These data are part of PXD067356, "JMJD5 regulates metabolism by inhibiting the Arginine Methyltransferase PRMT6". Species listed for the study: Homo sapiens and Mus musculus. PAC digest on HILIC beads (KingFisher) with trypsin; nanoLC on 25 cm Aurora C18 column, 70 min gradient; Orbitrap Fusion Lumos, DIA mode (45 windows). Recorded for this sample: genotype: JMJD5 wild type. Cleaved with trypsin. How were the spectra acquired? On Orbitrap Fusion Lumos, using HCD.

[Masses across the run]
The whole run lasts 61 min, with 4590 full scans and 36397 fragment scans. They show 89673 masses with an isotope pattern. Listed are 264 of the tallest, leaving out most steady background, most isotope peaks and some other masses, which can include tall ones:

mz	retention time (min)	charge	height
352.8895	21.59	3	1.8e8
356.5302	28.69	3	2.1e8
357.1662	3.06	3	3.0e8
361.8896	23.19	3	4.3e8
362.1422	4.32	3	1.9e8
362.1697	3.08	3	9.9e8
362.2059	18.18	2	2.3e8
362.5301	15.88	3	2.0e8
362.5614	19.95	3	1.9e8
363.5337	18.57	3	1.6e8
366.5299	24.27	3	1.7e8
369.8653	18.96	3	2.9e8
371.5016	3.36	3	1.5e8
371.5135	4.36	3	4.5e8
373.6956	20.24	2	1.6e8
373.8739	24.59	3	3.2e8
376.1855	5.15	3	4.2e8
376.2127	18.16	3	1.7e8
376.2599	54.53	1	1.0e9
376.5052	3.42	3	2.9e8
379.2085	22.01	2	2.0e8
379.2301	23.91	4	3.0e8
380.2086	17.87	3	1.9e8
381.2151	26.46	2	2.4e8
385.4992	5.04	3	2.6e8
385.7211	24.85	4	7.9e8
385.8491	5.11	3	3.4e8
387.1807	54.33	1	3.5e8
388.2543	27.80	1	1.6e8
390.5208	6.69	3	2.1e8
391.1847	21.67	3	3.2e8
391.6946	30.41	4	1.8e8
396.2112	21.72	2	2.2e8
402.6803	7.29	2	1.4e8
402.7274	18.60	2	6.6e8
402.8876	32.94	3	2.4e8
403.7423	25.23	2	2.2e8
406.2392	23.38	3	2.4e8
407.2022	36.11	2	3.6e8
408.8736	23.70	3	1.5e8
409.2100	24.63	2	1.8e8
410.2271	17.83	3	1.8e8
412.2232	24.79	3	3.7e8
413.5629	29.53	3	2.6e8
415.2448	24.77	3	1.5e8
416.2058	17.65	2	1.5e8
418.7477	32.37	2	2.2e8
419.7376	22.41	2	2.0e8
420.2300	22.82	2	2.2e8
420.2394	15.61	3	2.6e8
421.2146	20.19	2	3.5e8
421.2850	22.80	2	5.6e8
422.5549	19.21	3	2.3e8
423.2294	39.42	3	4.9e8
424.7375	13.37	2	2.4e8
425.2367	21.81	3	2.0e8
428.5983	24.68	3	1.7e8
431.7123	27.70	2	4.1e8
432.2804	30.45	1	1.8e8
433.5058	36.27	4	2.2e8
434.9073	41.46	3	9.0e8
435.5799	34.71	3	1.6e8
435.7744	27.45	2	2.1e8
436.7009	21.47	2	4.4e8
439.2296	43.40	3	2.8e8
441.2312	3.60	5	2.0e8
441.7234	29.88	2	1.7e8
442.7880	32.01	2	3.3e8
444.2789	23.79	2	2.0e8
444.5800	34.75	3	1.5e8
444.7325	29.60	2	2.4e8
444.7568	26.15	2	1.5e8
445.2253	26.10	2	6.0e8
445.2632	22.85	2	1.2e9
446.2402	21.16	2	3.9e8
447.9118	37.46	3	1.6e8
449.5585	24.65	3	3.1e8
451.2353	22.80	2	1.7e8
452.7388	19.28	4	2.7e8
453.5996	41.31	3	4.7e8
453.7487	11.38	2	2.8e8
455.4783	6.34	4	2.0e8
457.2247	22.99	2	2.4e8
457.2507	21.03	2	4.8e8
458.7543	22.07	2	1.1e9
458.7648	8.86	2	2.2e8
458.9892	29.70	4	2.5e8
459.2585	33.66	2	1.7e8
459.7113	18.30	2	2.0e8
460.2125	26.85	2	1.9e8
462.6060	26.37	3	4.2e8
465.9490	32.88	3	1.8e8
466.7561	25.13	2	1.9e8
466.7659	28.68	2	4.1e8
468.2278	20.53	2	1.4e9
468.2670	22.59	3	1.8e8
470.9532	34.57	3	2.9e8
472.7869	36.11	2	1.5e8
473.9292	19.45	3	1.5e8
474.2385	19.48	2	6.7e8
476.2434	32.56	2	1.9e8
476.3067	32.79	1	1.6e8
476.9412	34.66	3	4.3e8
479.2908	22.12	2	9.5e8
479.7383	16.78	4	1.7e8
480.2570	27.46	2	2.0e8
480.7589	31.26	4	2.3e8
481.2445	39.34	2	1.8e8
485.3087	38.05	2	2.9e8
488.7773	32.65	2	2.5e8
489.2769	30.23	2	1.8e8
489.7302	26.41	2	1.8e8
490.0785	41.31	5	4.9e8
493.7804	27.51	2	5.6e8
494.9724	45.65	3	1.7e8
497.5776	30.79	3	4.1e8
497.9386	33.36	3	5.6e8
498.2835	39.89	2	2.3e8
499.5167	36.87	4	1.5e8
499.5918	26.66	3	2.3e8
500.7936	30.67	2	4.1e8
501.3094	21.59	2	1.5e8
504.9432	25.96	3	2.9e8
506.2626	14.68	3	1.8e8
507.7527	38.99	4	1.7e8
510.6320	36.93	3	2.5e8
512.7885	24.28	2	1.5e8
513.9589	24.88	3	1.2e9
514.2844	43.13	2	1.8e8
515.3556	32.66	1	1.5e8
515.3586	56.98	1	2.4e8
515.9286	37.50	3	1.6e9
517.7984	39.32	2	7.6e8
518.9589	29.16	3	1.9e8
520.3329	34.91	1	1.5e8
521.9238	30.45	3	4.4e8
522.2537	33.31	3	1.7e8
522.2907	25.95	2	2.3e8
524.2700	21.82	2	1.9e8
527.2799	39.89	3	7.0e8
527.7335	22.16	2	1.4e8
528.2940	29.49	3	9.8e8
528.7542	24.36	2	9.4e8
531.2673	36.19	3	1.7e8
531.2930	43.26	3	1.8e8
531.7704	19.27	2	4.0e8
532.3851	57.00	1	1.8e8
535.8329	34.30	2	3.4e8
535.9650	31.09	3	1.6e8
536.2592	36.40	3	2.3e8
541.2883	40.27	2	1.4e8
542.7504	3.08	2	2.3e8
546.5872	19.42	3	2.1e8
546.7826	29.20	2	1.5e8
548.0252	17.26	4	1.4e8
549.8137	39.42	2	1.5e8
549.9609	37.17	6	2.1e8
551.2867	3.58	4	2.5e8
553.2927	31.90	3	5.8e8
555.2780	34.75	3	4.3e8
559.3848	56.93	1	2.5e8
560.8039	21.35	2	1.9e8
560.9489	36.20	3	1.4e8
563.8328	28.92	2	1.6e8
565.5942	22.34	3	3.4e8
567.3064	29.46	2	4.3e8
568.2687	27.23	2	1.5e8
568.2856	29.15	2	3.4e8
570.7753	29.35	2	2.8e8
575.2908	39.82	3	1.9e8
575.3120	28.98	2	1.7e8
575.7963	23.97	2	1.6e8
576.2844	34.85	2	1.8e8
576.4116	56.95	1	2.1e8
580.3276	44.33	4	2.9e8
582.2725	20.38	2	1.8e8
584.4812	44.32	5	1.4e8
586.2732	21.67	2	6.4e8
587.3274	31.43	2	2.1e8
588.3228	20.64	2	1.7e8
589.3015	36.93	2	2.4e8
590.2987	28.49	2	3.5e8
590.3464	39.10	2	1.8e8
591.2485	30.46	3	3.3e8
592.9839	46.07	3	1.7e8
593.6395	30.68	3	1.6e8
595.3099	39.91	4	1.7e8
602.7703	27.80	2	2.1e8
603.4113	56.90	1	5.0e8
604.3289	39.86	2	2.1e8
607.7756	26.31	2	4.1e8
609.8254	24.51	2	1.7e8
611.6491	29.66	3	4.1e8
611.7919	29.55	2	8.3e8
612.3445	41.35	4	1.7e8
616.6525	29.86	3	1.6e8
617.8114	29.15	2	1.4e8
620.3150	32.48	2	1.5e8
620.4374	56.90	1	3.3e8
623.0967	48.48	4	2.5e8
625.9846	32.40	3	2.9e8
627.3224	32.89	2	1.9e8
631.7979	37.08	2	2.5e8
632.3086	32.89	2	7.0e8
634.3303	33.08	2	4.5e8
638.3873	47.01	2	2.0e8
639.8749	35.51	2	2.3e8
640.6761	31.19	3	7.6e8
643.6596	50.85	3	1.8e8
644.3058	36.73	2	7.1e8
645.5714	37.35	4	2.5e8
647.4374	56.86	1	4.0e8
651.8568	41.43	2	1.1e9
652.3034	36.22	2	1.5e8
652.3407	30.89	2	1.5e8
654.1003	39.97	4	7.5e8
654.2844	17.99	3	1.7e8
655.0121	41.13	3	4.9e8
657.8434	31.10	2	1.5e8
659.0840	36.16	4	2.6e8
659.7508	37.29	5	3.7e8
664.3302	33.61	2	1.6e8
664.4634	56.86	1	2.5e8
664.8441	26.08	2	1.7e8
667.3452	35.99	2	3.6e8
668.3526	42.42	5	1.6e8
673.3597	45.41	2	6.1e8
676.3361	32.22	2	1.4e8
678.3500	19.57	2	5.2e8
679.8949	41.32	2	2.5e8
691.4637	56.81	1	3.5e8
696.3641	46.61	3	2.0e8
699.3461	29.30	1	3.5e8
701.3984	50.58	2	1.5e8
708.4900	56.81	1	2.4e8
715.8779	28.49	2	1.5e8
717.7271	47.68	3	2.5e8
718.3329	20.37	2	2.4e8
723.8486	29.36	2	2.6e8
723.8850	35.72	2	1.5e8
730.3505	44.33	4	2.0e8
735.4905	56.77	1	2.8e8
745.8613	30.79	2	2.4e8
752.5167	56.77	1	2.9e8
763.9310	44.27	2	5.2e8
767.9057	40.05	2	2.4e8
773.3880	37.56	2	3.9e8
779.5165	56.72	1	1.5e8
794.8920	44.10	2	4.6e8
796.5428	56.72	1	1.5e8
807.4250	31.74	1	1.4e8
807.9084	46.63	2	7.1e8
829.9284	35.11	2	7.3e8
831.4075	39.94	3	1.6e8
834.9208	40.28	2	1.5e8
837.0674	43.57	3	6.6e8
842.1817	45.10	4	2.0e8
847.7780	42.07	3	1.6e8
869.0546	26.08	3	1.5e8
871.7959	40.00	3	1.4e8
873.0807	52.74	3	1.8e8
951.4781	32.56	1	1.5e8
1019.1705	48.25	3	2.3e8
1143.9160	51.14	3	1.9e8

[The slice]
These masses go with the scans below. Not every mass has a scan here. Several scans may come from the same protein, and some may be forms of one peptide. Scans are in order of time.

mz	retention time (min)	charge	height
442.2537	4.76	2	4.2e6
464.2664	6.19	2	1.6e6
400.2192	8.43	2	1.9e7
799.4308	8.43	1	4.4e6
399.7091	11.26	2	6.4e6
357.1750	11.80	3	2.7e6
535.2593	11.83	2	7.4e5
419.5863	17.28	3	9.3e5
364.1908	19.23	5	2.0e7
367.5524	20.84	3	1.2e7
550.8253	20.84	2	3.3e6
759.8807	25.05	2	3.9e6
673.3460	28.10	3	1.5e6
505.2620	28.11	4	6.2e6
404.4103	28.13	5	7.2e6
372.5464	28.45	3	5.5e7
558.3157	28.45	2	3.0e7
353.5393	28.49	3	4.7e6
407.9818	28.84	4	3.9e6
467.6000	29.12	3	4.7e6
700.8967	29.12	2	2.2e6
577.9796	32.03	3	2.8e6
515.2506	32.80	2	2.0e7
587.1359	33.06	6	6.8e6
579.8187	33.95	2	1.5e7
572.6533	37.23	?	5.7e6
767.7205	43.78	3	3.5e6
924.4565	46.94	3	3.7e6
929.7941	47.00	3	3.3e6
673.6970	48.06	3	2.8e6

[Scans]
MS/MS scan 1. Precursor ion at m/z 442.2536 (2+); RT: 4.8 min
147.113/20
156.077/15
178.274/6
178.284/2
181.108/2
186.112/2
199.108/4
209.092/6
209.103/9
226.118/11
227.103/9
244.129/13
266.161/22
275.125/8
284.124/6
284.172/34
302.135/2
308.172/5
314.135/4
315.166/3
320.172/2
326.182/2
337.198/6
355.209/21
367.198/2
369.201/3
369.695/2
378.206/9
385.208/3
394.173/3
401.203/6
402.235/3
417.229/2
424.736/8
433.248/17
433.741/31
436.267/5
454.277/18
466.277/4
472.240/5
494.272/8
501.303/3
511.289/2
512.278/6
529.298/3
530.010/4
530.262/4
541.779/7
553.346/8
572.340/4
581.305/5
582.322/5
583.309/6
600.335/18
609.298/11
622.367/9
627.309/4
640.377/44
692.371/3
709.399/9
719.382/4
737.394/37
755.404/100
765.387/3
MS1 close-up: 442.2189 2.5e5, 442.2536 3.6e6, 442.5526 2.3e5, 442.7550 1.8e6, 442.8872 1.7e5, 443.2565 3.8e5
Possible peptides: {"KDSVVAHK": "99%"}
Labelled peaks: 147.113 [y1] | 181.108 [int. AH-CO] | 209.103 [int. AH] | 226.118 [b2-H2O] | 227.103 [b2-NH3] | 244.129 [b2] | 266.161 [y2-H2O] | 284.124 [int. DSV-H2O] | 284.172 [y2] | 302.135 [int. DSV] | 308.172 [int. VAH] | 314.135 [b3-NH3] | 337.198 [y3-H2O] | 355.209 [y3] | 369.201 [b7^2+] | 369.695 [y7-NH3^2+] | 378.206 [y7^2+] | 401.203 [int. DSVV] | 433.248 [p-H2O^2+] | 433.741 [p-NH3^2+] | 436.267 [y4-H2O] | 454.277 [y4] | 501.303 [a5] | 511.289 [b5-H2O] | 529.298 [b5] | 553.346 [y5] | 572.340 [a6] | 582.322 [b6-H2O] | 583.309 [b6-NH3] | 600.335 [b6] | 622.367 [y6-H2O] | 640.377 [y6] | 709.399 [a7] | 719.382 [b7-H2O] | 737.394 [b7] | 755.404 [y7]

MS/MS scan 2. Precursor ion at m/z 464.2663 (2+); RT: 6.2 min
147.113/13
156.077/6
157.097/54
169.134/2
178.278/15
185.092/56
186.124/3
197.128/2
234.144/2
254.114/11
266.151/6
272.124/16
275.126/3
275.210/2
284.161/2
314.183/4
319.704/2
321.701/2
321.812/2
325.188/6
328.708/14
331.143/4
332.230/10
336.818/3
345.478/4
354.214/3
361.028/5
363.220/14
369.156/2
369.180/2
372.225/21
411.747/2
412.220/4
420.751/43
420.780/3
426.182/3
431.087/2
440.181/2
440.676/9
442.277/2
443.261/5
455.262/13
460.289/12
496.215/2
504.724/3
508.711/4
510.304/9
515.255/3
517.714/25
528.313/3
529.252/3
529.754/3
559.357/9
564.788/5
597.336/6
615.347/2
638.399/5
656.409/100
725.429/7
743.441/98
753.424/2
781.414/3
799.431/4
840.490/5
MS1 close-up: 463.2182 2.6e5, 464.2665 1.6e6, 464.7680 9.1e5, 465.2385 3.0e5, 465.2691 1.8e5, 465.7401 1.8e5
Possible peptides: {"SPSPVQGKK": "99%"}
Labelled peaks: 147.113 [y1] | 157.097 [a2] | 169.134 [int. PV-CO] | 185.092 [b2] | 186.124 [int. GK] | 197.128 [int. PV] | 254.114 [b3-H2O] | 266.151 [int. SPV-H2O] | 272.124 [b3] | 275.210 [y2] | 284.161 [int. SPV] | 314.183 [int. QGK] | 325.188 [int. PVQ] | 328.708 [y6^2+] | 332.230 [y3] | 363.220 [y7-H2O^2+] | 369.180 [b4] | 372.225 [y7^2+] | 411.747 [y8-H2O^2+] | 412.220 [int. SPVQ] | 420.751 [y8^2+] | 442.277 [y4-H2O] | 443.261 [y4-NH3] | 455.262 [p-H2O^2+] | 460.289 [y4] | 510.304 [int. PVQGK] | 559.357 [y5] | 656.409 [y6] | 725.429 [y7-H2O] | 743.441 [y7] | 753.424 [a8] | 781.414 [b8] | 840.490 [y8]

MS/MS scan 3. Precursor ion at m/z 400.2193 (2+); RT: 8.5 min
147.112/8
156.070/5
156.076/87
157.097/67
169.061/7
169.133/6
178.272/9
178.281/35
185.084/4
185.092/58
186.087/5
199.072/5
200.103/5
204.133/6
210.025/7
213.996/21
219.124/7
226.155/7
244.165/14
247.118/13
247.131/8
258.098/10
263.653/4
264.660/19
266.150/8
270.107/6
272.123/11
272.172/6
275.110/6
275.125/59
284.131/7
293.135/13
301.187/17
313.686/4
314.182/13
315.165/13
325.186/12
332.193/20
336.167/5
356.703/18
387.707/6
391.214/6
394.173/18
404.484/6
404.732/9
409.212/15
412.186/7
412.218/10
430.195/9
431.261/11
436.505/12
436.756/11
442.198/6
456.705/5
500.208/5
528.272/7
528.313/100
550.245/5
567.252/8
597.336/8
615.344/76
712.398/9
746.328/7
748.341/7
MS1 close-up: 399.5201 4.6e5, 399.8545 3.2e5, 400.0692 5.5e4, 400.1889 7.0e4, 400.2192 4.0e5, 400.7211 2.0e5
Compared with scan 2, the neutral mass is about 128.09 Da lighter. Recurring here: that scan's b2, b3 and y1. Shifted by that mass, divided by the ion's charge: scan 2's y3 to 204.133 (y2 here), y4 to 332.193 (y3 here), y5 to 431.261 (y4 here), y6 to 528.313 (y5 here), y6^2+ to 264.660 (y5^2+ here).
Possible peptides: {"SPSPVQGK": "99%"}
Labelled peaks: 147.112 [y1] | 157.097 [a2] | 185.092 [b2] | 186.087 [int. QG] | 204.133 [y2] | 264.660 [y5^2+] | 272.123 [b3] | 314.182 [y3-H2O] | 315.165 [y3-NH3] | 325.186 [int. PVQ] | 332.193 [y3] | 356.703 [y7^2+] | 391.214 [p-H2O^2+] | 412.218 [int. SPVQ] | 431.261 [y4] | 528.313 [y5] | 597.336 [y6-H2O] | 615.344 [y6] | 712.398 [y7]

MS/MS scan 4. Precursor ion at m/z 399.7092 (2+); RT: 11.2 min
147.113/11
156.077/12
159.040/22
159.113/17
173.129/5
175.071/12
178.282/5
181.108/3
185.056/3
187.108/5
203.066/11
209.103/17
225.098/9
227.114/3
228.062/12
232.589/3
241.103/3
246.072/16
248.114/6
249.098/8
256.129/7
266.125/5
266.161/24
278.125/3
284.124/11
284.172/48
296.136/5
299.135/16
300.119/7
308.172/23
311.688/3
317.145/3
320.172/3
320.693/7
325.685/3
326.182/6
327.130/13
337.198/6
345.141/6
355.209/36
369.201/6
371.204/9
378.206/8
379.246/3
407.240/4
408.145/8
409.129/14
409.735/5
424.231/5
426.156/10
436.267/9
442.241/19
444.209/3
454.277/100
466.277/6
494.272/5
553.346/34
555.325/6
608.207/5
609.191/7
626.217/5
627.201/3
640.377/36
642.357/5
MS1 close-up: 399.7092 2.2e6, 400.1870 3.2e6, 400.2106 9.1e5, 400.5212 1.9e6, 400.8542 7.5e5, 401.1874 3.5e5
Compared with scan 1, this peptide measures about 85.09 Da lighter. Recurring here: scan 1's y1, y2, y3, y4, y5 and y6. Shifted by that mass: that scan's b2 to 159.040 (b1 here), b5 to 444.209 (b4 here).
Possible peptides: {"[+43.0058]-DSVVAHK": "90%"}
Labelled peaks: 147.113 [y1] | 159.040 [b1] | 159.113 [int. SV-CO] | 181.108 [int. AH-CO] | 187.108 [int. SV] | 209.103 [int. AH] | 228.062 [b2-H2O] | 246.072 [b2] | 266.161 [y2-H2O] | 284.172 [y2] | 308.172 [int. VAH] | 311.688 [y6-H2O^2+] | 317.145 [a3] | 320.693 [y6^2+] | 327.130 [b3-H2O] | 337.198 [y3-H2O] | 345.141 [b3] | 355.209 [y3] | 407.240 [int. VVAH] | 436.267 [y4-H2O] | 444.209 [b4] | 454.277 [y4] | 553.346 [y5] | 640.377 [y6]

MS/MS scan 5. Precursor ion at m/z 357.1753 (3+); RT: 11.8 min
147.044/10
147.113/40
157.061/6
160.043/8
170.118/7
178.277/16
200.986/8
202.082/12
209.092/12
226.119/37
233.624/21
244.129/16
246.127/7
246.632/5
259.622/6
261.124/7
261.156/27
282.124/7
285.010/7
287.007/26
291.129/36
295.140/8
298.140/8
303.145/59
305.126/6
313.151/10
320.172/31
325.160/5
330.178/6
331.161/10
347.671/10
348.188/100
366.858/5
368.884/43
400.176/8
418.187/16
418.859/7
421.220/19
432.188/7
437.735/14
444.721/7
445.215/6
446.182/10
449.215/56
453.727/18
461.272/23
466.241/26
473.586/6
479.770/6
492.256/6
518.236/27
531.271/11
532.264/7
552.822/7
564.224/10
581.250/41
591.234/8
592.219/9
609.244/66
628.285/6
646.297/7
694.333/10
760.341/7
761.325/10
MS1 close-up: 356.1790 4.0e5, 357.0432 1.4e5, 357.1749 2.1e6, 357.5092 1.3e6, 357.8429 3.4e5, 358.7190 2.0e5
Possible peptides: {"YREC[+57.0215]LSNK": "99%"}
Labelled peaks: 147.113 [y1] | 202.082 [int. SN] | 244.129 [y2-NH3] | 261.156 [y2] | 303.145 [b2-NH3] | 305.126 [b4^2+] | 320.172 [b2] | 330.178 [y3-H2O] | 331.161 [y3-NH3] | 348.188 [y3] | 421.220 [a3] | 432.188 [b3-NH3] | 444.721 [y7-H2O^2+] | 445.215 [y7-NH3^2+] | 446.182 [int. REC[+57.0215]] | 449.215 [b3] | 453.727 [y7^2+] | 461.272 [y4] | 581.250 [a4] | 591.234 [b4-H2O] | 592.219 [b4-NH3] | 609.244 [b4]

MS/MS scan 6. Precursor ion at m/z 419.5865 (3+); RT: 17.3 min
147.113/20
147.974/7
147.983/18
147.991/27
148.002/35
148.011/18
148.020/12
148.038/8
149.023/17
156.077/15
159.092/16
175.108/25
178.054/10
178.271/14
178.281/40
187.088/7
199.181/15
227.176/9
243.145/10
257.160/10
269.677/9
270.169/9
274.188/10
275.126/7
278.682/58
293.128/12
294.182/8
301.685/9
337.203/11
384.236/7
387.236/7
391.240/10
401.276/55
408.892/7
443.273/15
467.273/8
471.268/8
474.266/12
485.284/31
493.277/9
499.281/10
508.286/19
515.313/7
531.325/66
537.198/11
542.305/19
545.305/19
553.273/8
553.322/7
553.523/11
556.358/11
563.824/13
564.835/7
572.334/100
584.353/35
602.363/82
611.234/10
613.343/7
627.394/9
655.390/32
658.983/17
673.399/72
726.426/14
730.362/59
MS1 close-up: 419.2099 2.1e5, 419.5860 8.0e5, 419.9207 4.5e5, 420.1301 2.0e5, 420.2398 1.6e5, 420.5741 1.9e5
Possible peptides: {"INRTVAAEVRK": "99%"}
Labelled peaks: 147.113 [y1] | 243.145 [b4^2+] | 257.160 [y4-H2O^2+] | 301.685 [y5^2+] | 337.203 [y6^2+] | 384.236 [b3] | 467.273 [b4-H2O] | 471.268 [int. NRTV] | 485.284 [b4] | 515.313 [y9^2+] | 531.325 [y4] | 556.358 [a5] | 563.824 [y10-NH3^2+] | 572.334 [y10^2+] | 584.353 [b5] | 602.363 [y5] | 627.394 [a6] | 655.390 [b6] | 673.399 [y6] | 726.426 [b7]

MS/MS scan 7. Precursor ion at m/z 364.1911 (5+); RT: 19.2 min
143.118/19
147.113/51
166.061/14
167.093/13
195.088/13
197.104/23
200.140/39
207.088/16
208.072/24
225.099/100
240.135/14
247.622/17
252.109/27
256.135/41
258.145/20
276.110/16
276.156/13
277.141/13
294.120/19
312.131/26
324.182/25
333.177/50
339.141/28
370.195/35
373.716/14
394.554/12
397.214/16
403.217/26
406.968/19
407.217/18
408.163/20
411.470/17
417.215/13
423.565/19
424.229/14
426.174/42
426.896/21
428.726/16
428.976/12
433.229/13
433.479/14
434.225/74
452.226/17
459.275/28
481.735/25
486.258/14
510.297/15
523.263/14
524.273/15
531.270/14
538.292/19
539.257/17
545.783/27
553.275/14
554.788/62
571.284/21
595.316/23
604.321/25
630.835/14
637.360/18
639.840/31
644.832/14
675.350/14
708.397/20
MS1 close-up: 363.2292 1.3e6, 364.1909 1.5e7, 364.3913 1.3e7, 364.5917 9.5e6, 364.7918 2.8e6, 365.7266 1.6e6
Possible peptides: {"SSHNLAVHRMIHTGEK": "98%"}
Labelled peaks: 147.113 [y1] | 167.093 [y3^2+] | 197.104 [int. SH-CO] | 207.088 [int. SH-H2O] | 225.099 [int. SH] | 252.109 [int. HN] | 258.145 [y2-H2O] | 276.156 [y2] | 277.141 [y5-H2O^2+] | 294.120 [b3-H2O] | 312.131 [b3] | 333.177 [y3] | 339.141 [int. SHN] | 370.195 [y9^3+] | 403.217 [y10^3+] | 408.163 [b4-H2O] | 426.174 [b4] | 426.896 [y11^3+] | 434.225 [y4] | 452.226 [int. SHNL] | 486.258 [y8^2+] | 524.273 [int. VHRM] | 538.292 [int. HRMI] | 539.257 [b5] | 545.783 [y9-H2O^2+] | 553.275 [y5-H2O] | 554.788 [y9^2+] | 571.284 [y5] | 595.316 [y10-H2O^2+] | 604.321 [y10^2+] | 630.835 [y11-H2O^2+] | 639.840 [y11^2+]

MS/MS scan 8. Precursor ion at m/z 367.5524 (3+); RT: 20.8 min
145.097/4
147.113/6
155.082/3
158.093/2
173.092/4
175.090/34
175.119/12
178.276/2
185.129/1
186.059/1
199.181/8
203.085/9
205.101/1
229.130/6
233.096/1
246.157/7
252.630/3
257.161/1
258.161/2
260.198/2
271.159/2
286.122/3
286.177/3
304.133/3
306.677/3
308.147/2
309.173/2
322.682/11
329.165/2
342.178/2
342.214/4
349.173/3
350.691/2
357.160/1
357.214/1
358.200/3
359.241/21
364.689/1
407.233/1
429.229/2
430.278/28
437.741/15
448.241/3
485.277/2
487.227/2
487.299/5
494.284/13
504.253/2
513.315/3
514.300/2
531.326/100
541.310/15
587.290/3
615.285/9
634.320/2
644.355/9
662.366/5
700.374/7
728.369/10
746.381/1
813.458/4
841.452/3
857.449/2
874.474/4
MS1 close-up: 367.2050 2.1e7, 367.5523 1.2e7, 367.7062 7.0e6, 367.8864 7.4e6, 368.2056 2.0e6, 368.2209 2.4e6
Possible peptides: {"LLSERNQLK": "90%"}
Labelled peaks: 147.113 [y1] | 199.181 [a2] | 260.198 [y2] | 429.229 [y7-NH3^2+] | 437.741 [y7^2+] | 485.277 [y4-NH3] | 494.284 [y8^2+] | 813.458 [a7] | 841.452 [b7] | 857.449 [y7-NH3] | 874.474 [y7]
Likely interfering peptide: AMTALAR, 2+, precursor 367.21. Ions: 175.119 [y1] | 203.085 [b2] | 246.157 [y2] | 304.133 [b3] | 359.241 [y3] | 430.278 [y4] | 531.326 [y5] | 662.366 [y6]

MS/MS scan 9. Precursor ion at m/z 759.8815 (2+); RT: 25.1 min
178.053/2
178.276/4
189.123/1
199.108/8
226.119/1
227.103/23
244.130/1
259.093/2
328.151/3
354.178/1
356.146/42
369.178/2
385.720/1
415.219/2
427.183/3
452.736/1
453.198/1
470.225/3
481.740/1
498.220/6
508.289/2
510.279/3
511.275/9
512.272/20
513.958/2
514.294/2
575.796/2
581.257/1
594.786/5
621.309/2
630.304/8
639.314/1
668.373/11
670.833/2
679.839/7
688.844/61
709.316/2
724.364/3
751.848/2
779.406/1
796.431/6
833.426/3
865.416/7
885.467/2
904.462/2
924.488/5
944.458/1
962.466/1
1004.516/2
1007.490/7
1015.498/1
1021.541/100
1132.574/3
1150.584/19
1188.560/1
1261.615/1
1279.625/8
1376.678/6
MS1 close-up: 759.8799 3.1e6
Possible peptides: {"AAPEEPQQRPPEAV": "99%"}
Labelled peaks: 189.123 [y2] | 199.108 [int. PE-CO] | 226.119 [int. PQ] | 227.103 [int. PE] | 259.093 [int. EE] | 354.178 [int. PQQ] | 356.146 [int. PEE] | 369.178 [b4] | 415.219 [y4] | 427.183 [int. APEE] | 453.198 [int. PEEP] | 470.225 [a5] | 498.220 [b5] | 510.279 [int. PQQR] | 511.275 [y9^2+] | 512.272 [y5] | 575.796 [y10^2+] | 581.257 [int. PEEPQ] | 668.373 [y6] | 679.839 [y12-H2O^2+] | 688.844 [y12^2+] | 709.316 [int. PEEPQQ] | 724.364 [y13^2+] | 779.406 [y7-NH3] | 796.431 [y7] | 924.488 [y8] | 1004.516 [y9-NH3] | 1007.490 [b9] | 1021.541 [y9] | 1132.574 [y10-H2O] | 1150.584 [y10] | 1261.615 [y11-H2O] | 1279.625 [y11] | 1376.678 [y12]

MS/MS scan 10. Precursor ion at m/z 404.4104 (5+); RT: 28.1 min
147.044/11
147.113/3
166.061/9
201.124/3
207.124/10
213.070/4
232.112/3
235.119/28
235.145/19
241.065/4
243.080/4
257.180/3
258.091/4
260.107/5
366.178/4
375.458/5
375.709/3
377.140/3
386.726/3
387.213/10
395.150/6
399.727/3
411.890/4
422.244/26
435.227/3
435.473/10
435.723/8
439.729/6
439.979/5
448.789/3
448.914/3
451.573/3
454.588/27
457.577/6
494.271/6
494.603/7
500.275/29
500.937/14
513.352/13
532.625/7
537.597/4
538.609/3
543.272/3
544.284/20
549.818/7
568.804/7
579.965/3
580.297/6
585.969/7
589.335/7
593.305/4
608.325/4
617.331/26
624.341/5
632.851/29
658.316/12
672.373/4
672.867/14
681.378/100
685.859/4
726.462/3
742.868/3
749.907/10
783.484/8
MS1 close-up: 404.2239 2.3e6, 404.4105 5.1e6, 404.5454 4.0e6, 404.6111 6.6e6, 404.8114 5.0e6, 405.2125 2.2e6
Possible peptides: {"YVC[+57.0215]PHPSC[+57.0215]GRLFRLQK": "90%"}
Labelled peaks: 147.113 [y1] | 207.124 [int. PH-CO] | 232.112 [int. VC[+57.0215]-CO] | 235.119 [int. PH] | 235.145 [a2] | 258.091 [int. C[+57.0215]P] | 260.107 [int. VC[+57.0215]] | 395.150 [int. C[+57.0215]PH] | 454.588 [y11^3+] | 500.275 [y12^3+] | 532.625 [y13^3+] | 585.969 [y14^3+] | 589.335 [y9^2+] | 624.341 [y10-NH3^2+] | 632.851 [y10^2+] | 672.373 [y11-H2O^2+] | 672.867 [y11-NH3^2+] | 681.378 [y11^2+] | 749.907 [y12^2+]

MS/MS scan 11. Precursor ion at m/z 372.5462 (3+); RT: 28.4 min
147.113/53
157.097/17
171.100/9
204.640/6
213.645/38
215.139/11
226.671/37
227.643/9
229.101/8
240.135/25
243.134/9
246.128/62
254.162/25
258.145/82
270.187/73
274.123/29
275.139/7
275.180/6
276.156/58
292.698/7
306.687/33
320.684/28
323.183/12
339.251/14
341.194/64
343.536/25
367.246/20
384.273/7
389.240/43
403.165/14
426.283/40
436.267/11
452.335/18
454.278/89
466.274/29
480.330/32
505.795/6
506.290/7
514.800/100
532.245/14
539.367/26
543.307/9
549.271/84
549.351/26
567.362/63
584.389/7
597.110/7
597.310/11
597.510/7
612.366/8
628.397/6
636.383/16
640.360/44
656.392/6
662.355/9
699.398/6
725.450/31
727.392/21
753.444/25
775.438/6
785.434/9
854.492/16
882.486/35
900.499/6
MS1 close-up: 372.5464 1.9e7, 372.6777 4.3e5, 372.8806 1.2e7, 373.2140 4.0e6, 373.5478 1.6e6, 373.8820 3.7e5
Possible peptides: {"SPRLLC[+57.0215]IEK": "99%"}
Labelled peaks: 147.113 [y1] | 157.097 [a2] | 171.100 [b3^2+] | 215.139 [int. IE-CO] | 227.643 [b4^2+] | 243.134 [int. IE] | 246.128 [int. LC[+57.0215]-CO] | 254.162 [int. PR] | 258.145 [y2-H2O] | 274.123 [int. LC[+57.0215]] | 275.139 [y4^2+] | 275.180 [b5-H2O^2+] | 276.156 [y2] | 323.183 [b3-H2O] | 341.194 [b3] | 343.536 [y8^3+] | 367.246 [int. PRL] | 389.240 [y3] | 403.165 [int. C[+57.0215]IE] | 426.283 [a4] | 436.267 [b4-H2O] | 454.278 [b4] | 466.274 [y7^2+] | 480.330 [int. PRLL] | 505.795 [y8-H2O^2+] | 506.290 [y8-NH3^2+] | 514.800 [y8^2+] | 532.245 [y4-NH3] | 539.367 [a5] | 543.307 [int. RLLC[+57.0215]] | 549.271 [y4] | 549.351 [b5-H2O] | 567.362 [b5] | 640.360 [int. PRLLC[+57.0215]] | 662.355 [y5] | 699.398 [a6] | 727.392 [b6] | 753.444 [int. PRLLC[+57.0215]I] | 775.438 [y6]

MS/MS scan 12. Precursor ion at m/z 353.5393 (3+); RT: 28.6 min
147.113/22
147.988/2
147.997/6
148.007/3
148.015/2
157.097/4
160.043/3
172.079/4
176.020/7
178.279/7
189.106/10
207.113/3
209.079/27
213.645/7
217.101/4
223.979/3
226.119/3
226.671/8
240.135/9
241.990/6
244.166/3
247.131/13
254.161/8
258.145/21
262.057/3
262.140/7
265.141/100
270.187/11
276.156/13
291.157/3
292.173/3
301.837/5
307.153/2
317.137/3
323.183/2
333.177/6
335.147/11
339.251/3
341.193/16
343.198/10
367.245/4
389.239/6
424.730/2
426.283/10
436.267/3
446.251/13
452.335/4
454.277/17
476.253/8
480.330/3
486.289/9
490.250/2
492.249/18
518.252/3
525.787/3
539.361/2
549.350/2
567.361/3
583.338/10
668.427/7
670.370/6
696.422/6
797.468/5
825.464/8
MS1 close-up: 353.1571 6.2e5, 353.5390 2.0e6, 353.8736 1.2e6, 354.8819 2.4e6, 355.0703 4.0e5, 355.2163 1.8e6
Compared with scan 11, the neutral mass is about 57.02 Da lighter. Shared peaks include scan 11's b3, b4, b5, y1, y2 and y3. Shifted by that mass, divided by the ion's charge: that scan's b6 to 670.370, y4 to 492.249, y8^2+ to 486.289.
Possible peptides: {"SPRLLCIEK": "99%"}
Labelled peaks: 147.113 [y1] | 157.097 [a2] | 258.145 [y2-H2O] | 276.156 [y2] | 323.183 [b3-H2O] | 341.193 [b3] | 367.245 [int. PRL] | 389.239 [y3] | 426.283 [a4] | 436.267 [b4-H2O] | 454.277 [b4] | 480.330 [int. PRLL] | 486.289 [y8^2+] | 492.249 [y4] | 549.350 [b5-H2O] | 567.361 [b5] | 583.338 [int. PRLLC] | 670.370 [b6] | 696.422 [int. PRLLCI]

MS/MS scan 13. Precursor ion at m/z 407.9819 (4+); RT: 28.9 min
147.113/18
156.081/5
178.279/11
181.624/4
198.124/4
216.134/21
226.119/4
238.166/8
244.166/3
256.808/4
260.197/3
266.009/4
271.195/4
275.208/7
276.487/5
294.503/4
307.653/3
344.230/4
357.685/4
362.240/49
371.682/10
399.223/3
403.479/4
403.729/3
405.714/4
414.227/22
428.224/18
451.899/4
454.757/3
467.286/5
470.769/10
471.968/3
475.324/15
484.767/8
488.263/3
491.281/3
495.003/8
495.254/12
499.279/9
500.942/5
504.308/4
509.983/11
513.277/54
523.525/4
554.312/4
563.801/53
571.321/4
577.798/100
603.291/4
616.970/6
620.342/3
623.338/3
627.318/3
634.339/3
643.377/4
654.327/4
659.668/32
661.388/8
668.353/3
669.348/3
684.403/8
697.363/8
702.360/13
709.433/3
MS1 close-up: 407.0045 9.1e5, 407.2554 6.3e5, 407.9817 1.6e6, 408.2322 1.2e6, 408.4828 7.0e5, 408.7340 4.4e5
Possible peptides: none found

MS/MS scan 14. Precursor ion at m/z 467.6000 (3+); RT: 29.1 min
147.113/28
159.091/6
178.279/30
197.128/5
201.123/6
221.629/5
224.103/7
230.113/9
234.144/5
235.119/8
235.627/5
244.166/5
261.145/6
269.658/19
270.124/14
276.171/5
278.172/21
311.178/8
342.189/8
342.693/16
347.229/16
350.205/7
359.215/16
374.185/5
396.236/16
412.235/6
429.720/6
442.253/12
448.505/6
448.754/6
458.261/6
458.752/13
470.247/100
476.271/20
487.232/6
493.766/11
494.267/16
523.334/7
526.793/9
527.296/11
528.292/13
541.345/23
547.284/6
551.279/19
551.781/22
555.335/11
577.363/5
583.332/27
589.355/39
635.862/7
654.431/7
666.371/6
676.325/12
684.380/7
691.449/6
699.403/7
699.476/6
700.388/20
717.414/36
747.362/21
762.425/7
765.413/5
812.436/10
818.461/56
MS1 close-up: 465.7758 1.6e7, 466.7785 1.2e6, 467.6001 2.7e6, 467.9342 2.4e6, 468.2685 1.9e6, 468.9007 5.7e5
Possible peptides: {"ARNQITQLESLK": "99%"}
Labelled peaks: 147.113 [y1] | 201.123 [int. SL] | 230.113 [int. TQ] | 235.627 [b4^2+] | 342.189 [b3] | 342.693 [b6^2+] | 347.229 [y3] | 350.205 [y6-H2O^2+] | 359.215 [y6^2+] | 442.253 [a4] | 458.261 [y4-H2O] | 470.247 [b4] | 476.271 [y4] | 555.335 [a5] | 583.332 [b5] | 589.355 [y5] | 666.371 [b6-H2O] | 684.380 [b6] | 699.403 [y6-H2O] | 700.388 [y6-NH3] | 717.414 [y6] | 812.436 [b7] | 818.461 [y7]

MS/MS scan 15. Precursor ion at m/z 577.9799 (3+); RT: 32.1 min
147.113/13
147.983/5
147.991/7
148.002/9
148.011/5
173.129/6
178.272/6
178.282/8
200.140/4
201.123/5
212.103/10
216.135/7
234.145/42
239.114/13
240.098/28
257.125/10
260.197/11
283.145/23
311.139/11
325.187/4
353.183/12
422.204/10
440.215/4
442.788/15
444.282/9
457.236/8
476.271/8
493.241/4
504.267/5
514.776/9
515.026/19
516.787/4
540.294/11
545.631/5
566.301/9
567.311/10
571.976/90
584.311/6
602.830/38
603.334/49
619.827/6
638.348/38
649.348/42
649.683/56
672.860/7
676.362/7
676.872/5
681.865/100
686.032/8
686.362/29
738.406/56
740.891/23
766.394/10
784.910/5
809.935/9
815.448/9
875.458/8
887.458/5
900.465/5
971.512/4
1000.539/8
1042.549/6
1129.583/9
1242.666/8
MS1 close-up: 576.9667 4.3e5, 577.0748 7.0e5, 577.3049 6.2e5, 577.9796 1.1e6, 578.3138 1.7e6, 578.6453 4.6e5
Possible peptides: {"QQLSAATSRIAELESK": "99%"}
Labelled peaks: 147.113 [y1] | 173.129 [int. LS-CO] | 201.123 [int. LS] | 216.135 [y2-H2O] | 234.145 [y2] | 239.114 [b2-H2O] | 240.098 [b2-NH3] | 257.125 [b2] | 353.183 [b3-NH3] | 440.215 [b4-NH3] | 457.236 [b4] | 476.271 [y4] | 516.787 [y9^2+] | 567.311 [y10^2+] | 571.976 [p-H2O^3+] | 602.830 [y11^2+] | 603.334 [y11^2+ 13C] | 619.827 [b12-H2O^2+] | 638.348 [y12^2+] | 672.860 [y13-H2O^2+] | 681.865 [y13^2+] | 738.406 [y14^2+] | 740.891 [b14-H2O^2+]

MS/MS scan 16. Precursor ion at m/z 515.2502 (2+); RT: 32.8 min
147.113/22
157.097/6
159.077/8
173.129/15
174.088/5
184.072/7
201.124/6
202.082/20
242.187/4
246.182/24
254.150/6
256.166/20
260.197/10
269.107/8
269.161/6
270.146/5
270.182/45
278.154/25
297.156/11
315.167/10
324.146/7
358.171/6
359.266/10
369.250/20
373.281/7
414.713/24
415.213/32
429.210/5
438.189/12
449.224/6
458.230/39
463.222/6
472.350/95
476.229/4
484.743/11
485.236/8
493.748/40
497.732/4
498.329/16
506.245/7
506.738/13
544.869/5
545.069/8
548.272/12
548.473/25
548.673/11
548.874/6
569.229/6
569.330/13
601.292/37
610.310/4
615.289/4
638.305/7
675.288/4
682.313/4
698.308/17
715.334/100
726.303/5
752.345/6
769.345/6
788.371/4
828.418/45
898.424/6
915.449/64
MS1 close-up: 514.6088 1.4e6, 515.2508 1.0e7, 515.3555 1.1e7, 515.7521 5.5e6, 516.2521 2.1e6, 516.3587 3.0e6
Possible peptides: {"[+43.0058]-ASLNWHMK": "85%"}
Labelled peaks: 147.113 [y1] | 173.129 [int. SL-CO] | 174.088 [a2] | 184.072 [b2-H2O] | 201.124 [int. SL] | 202.082 [b2] | 269.107 [int. HM] | 278.154 [y2] | 297.156 [b3-H2O] | 315.167 [b3] | 324.146 [int. WH] | 358.171 [y5^2+] | 414.713 [y6^2+] | 415.213 [y3] | 429.210 [b4] | 438.189 [int. NWH] | 449.224 [y7-H2O^2+] | 458.230 [y7^2+] | 506.245 [p-H2O^2+] | 506.738 [p-NH3^2+] | 569.229 [int. NWHM] | 601.292 [y4] | 615.289 [b5] | 698.308 [y5-NH3] | 715.334 [y5] | 752.345 [b6] | 828.418 [y6] | 898.424 [y7-NH3] | 915.449 [y7]

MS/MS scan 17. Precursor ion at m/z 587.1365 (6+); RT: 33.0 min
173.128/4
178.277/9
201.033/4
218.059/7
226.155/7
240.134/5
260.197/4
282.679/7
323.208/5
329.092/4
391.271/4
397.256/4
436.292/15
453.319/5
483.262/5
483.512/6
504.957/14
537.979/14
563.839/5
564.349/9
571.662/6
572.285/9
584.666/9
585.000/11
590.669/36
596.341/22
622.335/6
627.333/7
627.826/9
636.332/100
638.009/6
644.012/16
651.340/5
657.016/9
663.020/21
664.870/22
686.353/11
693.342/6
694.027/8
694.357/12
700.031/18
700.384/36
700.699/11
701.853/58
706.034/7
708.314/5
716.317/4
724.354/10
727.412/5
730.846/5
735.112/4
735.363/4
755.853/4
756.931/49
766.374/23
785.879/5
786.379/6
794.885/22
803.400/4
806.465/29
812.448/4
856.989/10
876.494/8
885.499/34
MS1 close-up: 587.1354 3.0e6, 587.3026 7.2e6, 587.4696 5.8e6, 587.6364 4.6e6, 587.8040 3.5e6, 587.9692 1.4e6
Possible peptides: {"KPPIQYVRC[+57.0215]EMEGC[+57.0215]GTVLAHPRYLQHHIK": "99%"}
Labelled peaks: 218.059 [int. GC[+57.0215]] | 226.155 [b2] | 260.197 [y2] | 282.679 [b5^2+] | 323.208 [b3] | 397.256 [y3] | 436.292 [b4] | 504.957 [y12^3+] | 537.979 [y13^3+] | 564.349 [b5] | 571.662 [y14^3+] | 590.669 [y15^3+] | 596.341 [y9^2+] | 636.332 [b10^2+] | 644.012 [y16^3+] | 663.020 [y17^3+] | 664.870 [y10^2+] | 693.342 [b11-NH3^2+] | 700.384 [y11^2+] | 701.853 [b11^2+] | 706.034 [y18^3+] | 727.412 [b6] | 756.931 [y12^2+] | 766.374 [b12^2+] | 785.879 [b13-H2O^2+] | 786.379 [b13-H2O^2+ 13C] | 794.885 [b13^2+] | 806.465 [y13^2+] | 856.989 [y14^2+] | 876.494 [y15-H2O^2+] | 885.499 [y15^2+]

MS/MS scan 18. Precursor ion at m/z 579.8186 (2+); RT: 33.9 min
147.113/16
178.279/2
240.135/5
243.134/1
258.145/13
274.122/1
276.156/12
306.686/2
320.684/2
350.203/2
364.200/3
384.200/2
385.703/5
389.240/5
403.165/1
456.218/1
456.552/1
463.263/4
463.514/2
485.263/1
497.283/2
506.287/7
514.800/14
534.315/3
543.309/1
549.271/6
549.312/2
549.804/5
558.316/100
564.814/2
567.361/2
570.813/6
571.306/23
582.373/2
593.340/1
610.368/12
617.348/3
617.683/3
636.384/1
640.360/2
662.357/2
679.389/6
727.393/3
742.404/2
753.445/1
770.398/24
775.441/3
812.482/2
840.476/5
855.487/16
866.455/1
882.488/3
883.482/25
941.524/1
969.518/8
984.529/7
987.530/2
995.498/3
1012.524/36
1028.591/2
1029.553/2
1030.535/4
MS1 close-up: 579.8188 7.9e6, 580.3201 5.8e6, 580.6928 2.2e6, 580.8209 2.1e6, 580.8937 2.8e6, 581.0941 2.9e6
Compared with scan 11, this peptide measures about 43.01 Da heavier. The peaks in common include scan 11's y1, y2, y3, y4, y5, y6 and y8^2+. Shifted by that mass: scan 11's b3 to 384.200, b4 to 497.283, b5 to 610.368, b6 to 770.398.
Possible peptides: {"[+43.0058]-SPRLLC[+57.0215]IEK": "90%"}
Labelled peaks: 147.113 [y1] | 243.134 [int. IE] | 258.145 [y2-H2O] | 274.122 [int. LC[+57.0215]] | 276.156 [y2] | 384.200 [b3] | 385.703 [b6^2+] | 389.240 [y3] | 403.165 [int. C[+57.0215]IE] | 497.283 [b4] | 506.287 [y8-NH3^2+] | 514.800 [y8^2+] | 543.309 [int. RLLC[+57.0215]] | 549.271 [y4] | 570.813 [p-H2O^2+] | 571.306 [p-NH3^2+] | 582.373 [a5] | 593.340 [b5-NH3] | 610.368 [b5] | 640.360 [int. PRLLC[+57.0215]] | 662.357 [y5] | 742.404 [a6] | 753.445 [int. PRLLC[+57.0215]I] | 770.398 [b6] | 775.441 [y6] | 855.487 [a7] | 866.455 [b7-NH3] | 883.482 [b7] | 984.529 [a8] | 995.498 [b8-NH3] | 1012.524 [b8] | 1028.591 [y8]

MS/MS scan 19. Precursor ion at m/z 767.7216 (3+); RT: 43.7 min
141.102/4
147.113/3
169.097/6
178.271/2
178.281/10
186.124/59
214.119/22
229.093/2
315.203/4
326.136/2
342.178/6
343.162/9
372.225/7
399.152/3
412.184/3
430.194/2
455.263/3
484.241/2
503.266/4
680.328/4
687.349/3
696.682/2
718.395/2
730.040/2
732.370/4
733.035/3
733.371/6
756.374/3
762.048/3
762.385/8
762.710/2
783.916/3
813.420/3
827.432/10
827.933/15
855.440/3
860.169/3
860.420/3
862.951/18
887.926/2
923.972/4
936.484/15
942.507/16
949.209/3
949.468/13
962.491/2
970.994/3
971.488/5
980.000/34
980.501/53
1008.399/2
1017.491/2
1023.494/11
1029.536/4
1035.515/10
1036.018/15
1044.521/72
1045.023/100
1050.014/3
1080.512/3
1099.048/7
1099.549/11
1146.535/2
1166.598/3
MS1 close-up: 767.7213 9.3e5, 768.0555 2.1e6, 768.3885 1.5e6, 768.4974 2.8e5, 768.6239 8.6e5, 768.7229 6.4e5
Possible peptides: {"NVESFASMLRHSPLTQMGPAK": "99%"}
Labelled peaks: 141.102 [int. PA-CO] | 147.113 [y1] | 169.097 [int. PA] | 186.124 [a2] | 214.119 [b2] | 315.203 [y3] | 326.136 [b3-NH3] | 343.162 [b3] | 372.225 [y4] | 412.184 [b4-H2O] | 430.194 [b4] | 503.266 [y5] | 680.328 [b12^2+] | 696.682 [y19^3+] | 718.395 [y13^2+] | 732.370 [y7] | 762.048 [p-NH3^3+] | 762.385 [p-NH3^3+ 13C] | 783.916 [y14^2+] | 827.432 [y15^2+] | 827.933 [y15^2+ 13C] | 862.951 [y16^2+] | 936.484 [y17^2+] | 942.507 [y9] | 970.994 [y18-H2O^2+] | 971.488 [y18-NH3^2+] | 980.000 [y18^2+] | 980.501 [y18^2+ 13C] | 1029.536 [y10] | 1035.515 [y19-H2O^2+] | 1036.018 [y19-NH3^2+] | 1044.521 [y19^2+] | 1045.023 [y19^2+ 13C] | 1166.598 [y11]

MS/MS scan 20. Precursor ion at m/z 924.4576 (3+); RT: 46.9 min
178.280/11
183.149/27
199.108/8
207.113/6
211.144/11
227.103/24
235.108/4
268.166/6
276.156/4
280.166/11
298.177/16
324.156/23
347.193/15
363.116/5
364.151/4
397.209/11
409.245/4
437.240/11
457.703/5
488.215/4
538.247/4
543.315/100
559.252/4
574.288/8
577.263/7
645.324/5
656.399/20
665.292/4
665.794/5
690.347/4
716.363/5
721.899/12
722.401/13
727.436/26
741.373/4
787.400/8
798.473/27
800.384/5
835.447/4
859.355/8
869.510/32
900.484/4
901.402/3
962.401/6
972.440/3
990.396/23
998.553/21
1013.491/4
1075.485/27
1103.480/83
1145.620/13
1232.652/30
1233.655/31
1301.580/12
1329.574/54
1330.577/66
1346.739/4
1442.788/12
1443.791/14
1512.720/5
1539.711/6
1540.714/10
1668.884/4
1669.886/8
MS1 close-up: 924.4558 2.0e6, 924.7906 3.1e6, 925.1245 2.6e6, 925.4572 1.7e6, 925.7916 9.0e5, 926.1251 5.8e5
Possible peptides: {"MAC[+57.0215]PRDQMLPEPISFEAAAIPVAEK": "99%"}
Labelled peaks: 183.149 [int. LP-CO] | 199.108 [int. PE-CO] | 207.113 [int. SF-CO] | 211.144 [int. LP] | 227.103 [int. PE] | 235.108 [int. SF] | 268.166 [int. PVA] | 276.156 [y2] | 280.166 [int. PIS-H2O] | 298.177 [int. PIS] | 324.156 [int. PEP] | 347.193 [y3] | 363.116 [b3] | 364.151 [int. SFE] | 397.209 [int. PVAE] | 437.240 [int. LPEP] | 488.215 [int. DQML] | 543.315 [y5] | 574.288 [int. PISFE] | 645.324 [int. PISFEA] | 656.399 [y6] | 665.292 [b11^2+] | 665.794 [b11^2+ 13C] | 721.899 [y14^2+] | 722.401 [y14^2+ 13C] | 727.436 [y7] | 741.373 [int. PRDQML] | 798.473 [y8] | 859.355 [b7] | 869.510 [y9] | 962.401 [a8] | 990.396 [b8] | 998.553 [y10] | 1075.485 [a9] | 1103.480 [b9] | 1145.620 [y11] | 1232.652 [y12] | 1233.655 [y12 13C] | 1301.580 [a11] | 1329.574 [b11] | 1330.577 [b11 13C] | 1442.788 [y14] | 1443.791 [y14 13C] | 1539.711 [b13] | 1540.714 [b13 13C] | 1668.884 [y16]

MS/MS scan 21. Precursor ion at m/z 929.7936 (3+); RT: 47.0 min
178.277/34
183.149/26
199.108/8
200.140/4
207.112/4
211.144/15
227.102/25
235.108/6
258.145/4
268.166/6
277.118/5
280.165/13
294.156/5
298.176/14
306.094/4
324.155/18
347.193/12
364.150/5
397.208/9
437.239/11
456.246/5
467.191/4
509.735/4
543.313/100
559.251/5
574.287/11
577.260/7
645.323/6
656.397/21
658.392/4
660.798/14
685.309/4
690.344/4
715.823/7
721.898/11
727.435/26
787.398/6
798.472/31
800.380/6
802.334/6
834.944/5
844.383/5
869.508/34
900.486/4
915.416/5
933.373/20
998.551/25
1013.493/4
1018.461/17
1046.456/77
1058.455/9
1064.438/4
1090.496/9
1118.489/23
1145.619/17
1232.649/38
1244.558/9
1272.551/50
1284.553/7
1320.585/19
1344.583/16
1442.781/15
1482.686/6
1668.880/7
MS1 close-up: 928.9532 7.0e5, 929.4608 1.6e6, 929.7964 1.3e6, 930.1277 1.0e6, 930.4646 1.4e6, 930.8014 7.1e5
Against scan 20, the neutral mass is about 16.01 Da heavier. Shared peaks include scan 20's y8, y9, y10, y11, y12, y14, y14^2+ and y16.
Possible peptides: {"MAC[+57.0215]PRDQM[+15.9949]LPEPISFEAAAIPVAEK": "75%", "M[+15.9949]AC[+57.0215]PRDQMLPEPISFEAAAIPVAEK": "15%"}
Too few site-determining ions to place the modification firmly.
Labelled peaks (top candidate): 258.145 [y2-H2O] | 268.166 [int. PVA] | 280.165 [int. PIS-H2O] | 298.176 [int. PIS] | 324.155 [int. PEP] | 347.193 [y3] | 364.150 [int. SFE] | 397.208 [int. PVAE] | 437.239 [int. LPEP] | 543.313 [y5] | 574.287 [int. PISFE] | 645.323 [int. PISFEA] | 656.397 [y6] | 721.898 [y14^2+] | 727.435 [y7] | 798.472 [y8] | 834.944 [y16^2+] | 869.508 [y9] | 998.551 [y10] | 1145.619 [y11] | 1232.649 [y12] | 1442.781 [y14] | 1668.880 [y16]

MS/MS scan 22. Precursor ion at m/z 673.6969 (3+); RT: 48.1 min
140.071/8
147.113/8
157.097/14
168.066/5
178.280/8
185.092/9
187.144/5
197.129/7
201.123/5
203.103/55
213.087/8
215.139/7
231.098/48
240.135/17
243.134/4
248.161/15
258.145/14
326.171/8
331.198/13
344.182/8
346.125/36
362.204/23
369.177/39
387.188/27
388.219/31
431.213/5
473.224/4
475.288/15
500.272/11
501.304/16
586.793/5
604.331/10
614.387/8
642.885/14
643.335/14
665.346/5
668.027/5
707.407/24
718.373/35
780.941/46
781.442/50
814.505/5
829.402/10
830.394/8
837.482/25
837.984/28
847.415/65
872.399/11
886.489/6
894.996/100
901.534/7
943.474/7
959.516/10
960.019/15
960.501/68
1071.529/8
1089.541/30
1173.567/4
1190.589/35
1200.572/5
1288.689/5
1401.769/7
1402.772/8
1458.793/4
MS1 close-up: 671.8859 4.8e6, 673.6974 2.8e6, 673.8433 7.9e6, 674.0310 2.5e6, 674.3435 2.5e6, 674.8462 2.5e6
Possible peptides: {"TEDLFENRLSSLIIGPSK": "99%"}
Labelled peaks: 147.113 [y1] | 157.097 [y3-H2O^2+] | 185.092 [int. PS] | 201.123 [int. LS] | 203.103 [a2] | 213.087 [b2-H2O] | 231.098 [b2] | 331.198 [y3] | 346.125 [b3] | 388.219 [y4] | 501.304 [y5] | 614.387 [y6] | 642.885 [y12^2+] | 668.027 [p-NH3^3+] | 707.407 [y13^2+] | 780.941 [y14^2+] | 781.442 [y14^2+ 13C] | 814.505 [y8] | 837.482 [y15^2+] | 837.984 [y15^2+ 13C] | 886.489 [y16-NH3^2+] | 894.996 [y16^2+] | 901.534 [y9] | 959.516 [y17^2+] | 960.019 [y17^2+ 13C]

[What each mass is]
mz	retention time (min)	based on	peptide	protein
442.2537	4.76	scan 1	KDSVVAHK	ZFP91
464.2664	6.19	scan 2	SPSPVQGKK	ZFP91
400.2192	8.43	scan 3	SPSPVQGK	ZFP91
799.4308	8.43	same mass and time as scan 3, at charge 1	SPSPVQGK	ZFP91
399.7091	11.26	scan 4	[+43.0058]-DSVVAHK	ZFP91
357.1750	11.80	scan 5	YREC[+57.0215]LSNK	THOC5
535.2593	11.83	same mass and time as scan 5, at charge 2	YREC[+57.0215]LSNK	THOC5
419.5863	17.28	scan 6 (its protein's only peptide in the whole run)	INRTVAAEVRK	DOCK6 (rests on one peptide)
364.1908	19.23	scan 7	SSHNLAVHRMIHTGEK	ZFP91
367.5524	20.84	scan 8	LLSERNQLK	BACH2
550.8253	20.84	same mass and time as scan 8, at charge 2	LLSERNQLK	BACH2
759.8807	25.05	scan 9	AAPEEPQQRPPEAV	ZFP91
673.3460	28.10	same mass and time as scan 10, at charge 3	YVC[+57.0215]PHPSC[+57.0215]GRLFRLQK	ZFP91
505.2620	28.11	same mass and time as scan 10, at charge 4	YVC[+57.0215]PHPSC[+57.0215]GRLFRLQK	ZFP91
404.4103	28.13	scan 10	YVC[+57.0215]PHPSC[+57.0215]GRLFRLQK	ZFP91
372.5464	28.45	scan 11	SPRLLC[+57.0215]IEK	ZFP91
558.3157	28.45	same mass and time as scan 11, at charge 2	SPRLLC[+57.0215]IEK	ZFP91
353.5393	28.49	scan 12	SPRLLCIEK	ZFP91
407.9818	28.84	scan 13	unassigned	-
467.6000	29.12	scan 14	ARNQITQLESLK	CEP55
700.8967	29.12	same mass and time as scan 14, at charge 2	ARNQITQLESLK	CEP55
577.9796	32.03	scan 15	QQLSAATSRIAELESK	CEP55
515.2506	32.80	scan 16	[+43.0058]-ASLNWHMK	ZFP91 (or a close relative)
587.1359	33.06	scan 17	KPPIQYVRC[+57.0215]EMEGC[+57.0215]GTVLAHPRYLQHHIK	ZFP91
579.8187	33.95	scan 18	[+43.0058]-SPRLLC[+57.0215]IEK	ZFP91
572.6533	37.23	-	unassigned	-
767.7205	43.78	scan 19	NVESFASMLRHSPLTQMGPAK	MRPS28
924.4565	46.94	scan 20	MAC[+57.0215]PRDQMLPEPISFEAAAIPVAEK	BACH2
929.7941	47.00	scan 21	MAC[+57.0215]PRDQM[+15.9949]LPEPISFEAAAIPVAEK (site uncertain)	BACH2
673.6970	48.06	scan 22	TEDLFENRLSSLIIGPSK	LARP4B

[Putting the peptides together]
- Scans 1, 2, 3, 4, 7, 9, 10, 11, 12, 16, 17 and 18: 10 peptides of E3 ubiquitin-protein ligase ZFP91 (ZFP91, Q96JP5). These scans cover residues 24-37, 101-118, 305-333, 342-357, 383-398, 413-420 and 442-449 of its 570 residues. 1 of the peptides could also come from a close relative.
- Scans 8, 20 and 21: 2 peptides of Transcription regulator protein BACH2 (BACH2, Q9BYV9). These scans cover residues 178-202 and 688-696 of its 841 residues.
- Scans 14 and 15: 2 peptides of Centrosomal protein of 55 kDa (CEP55, Q53EZ4). These scans cover residues 130-145 and 387-398 of its 464 residues.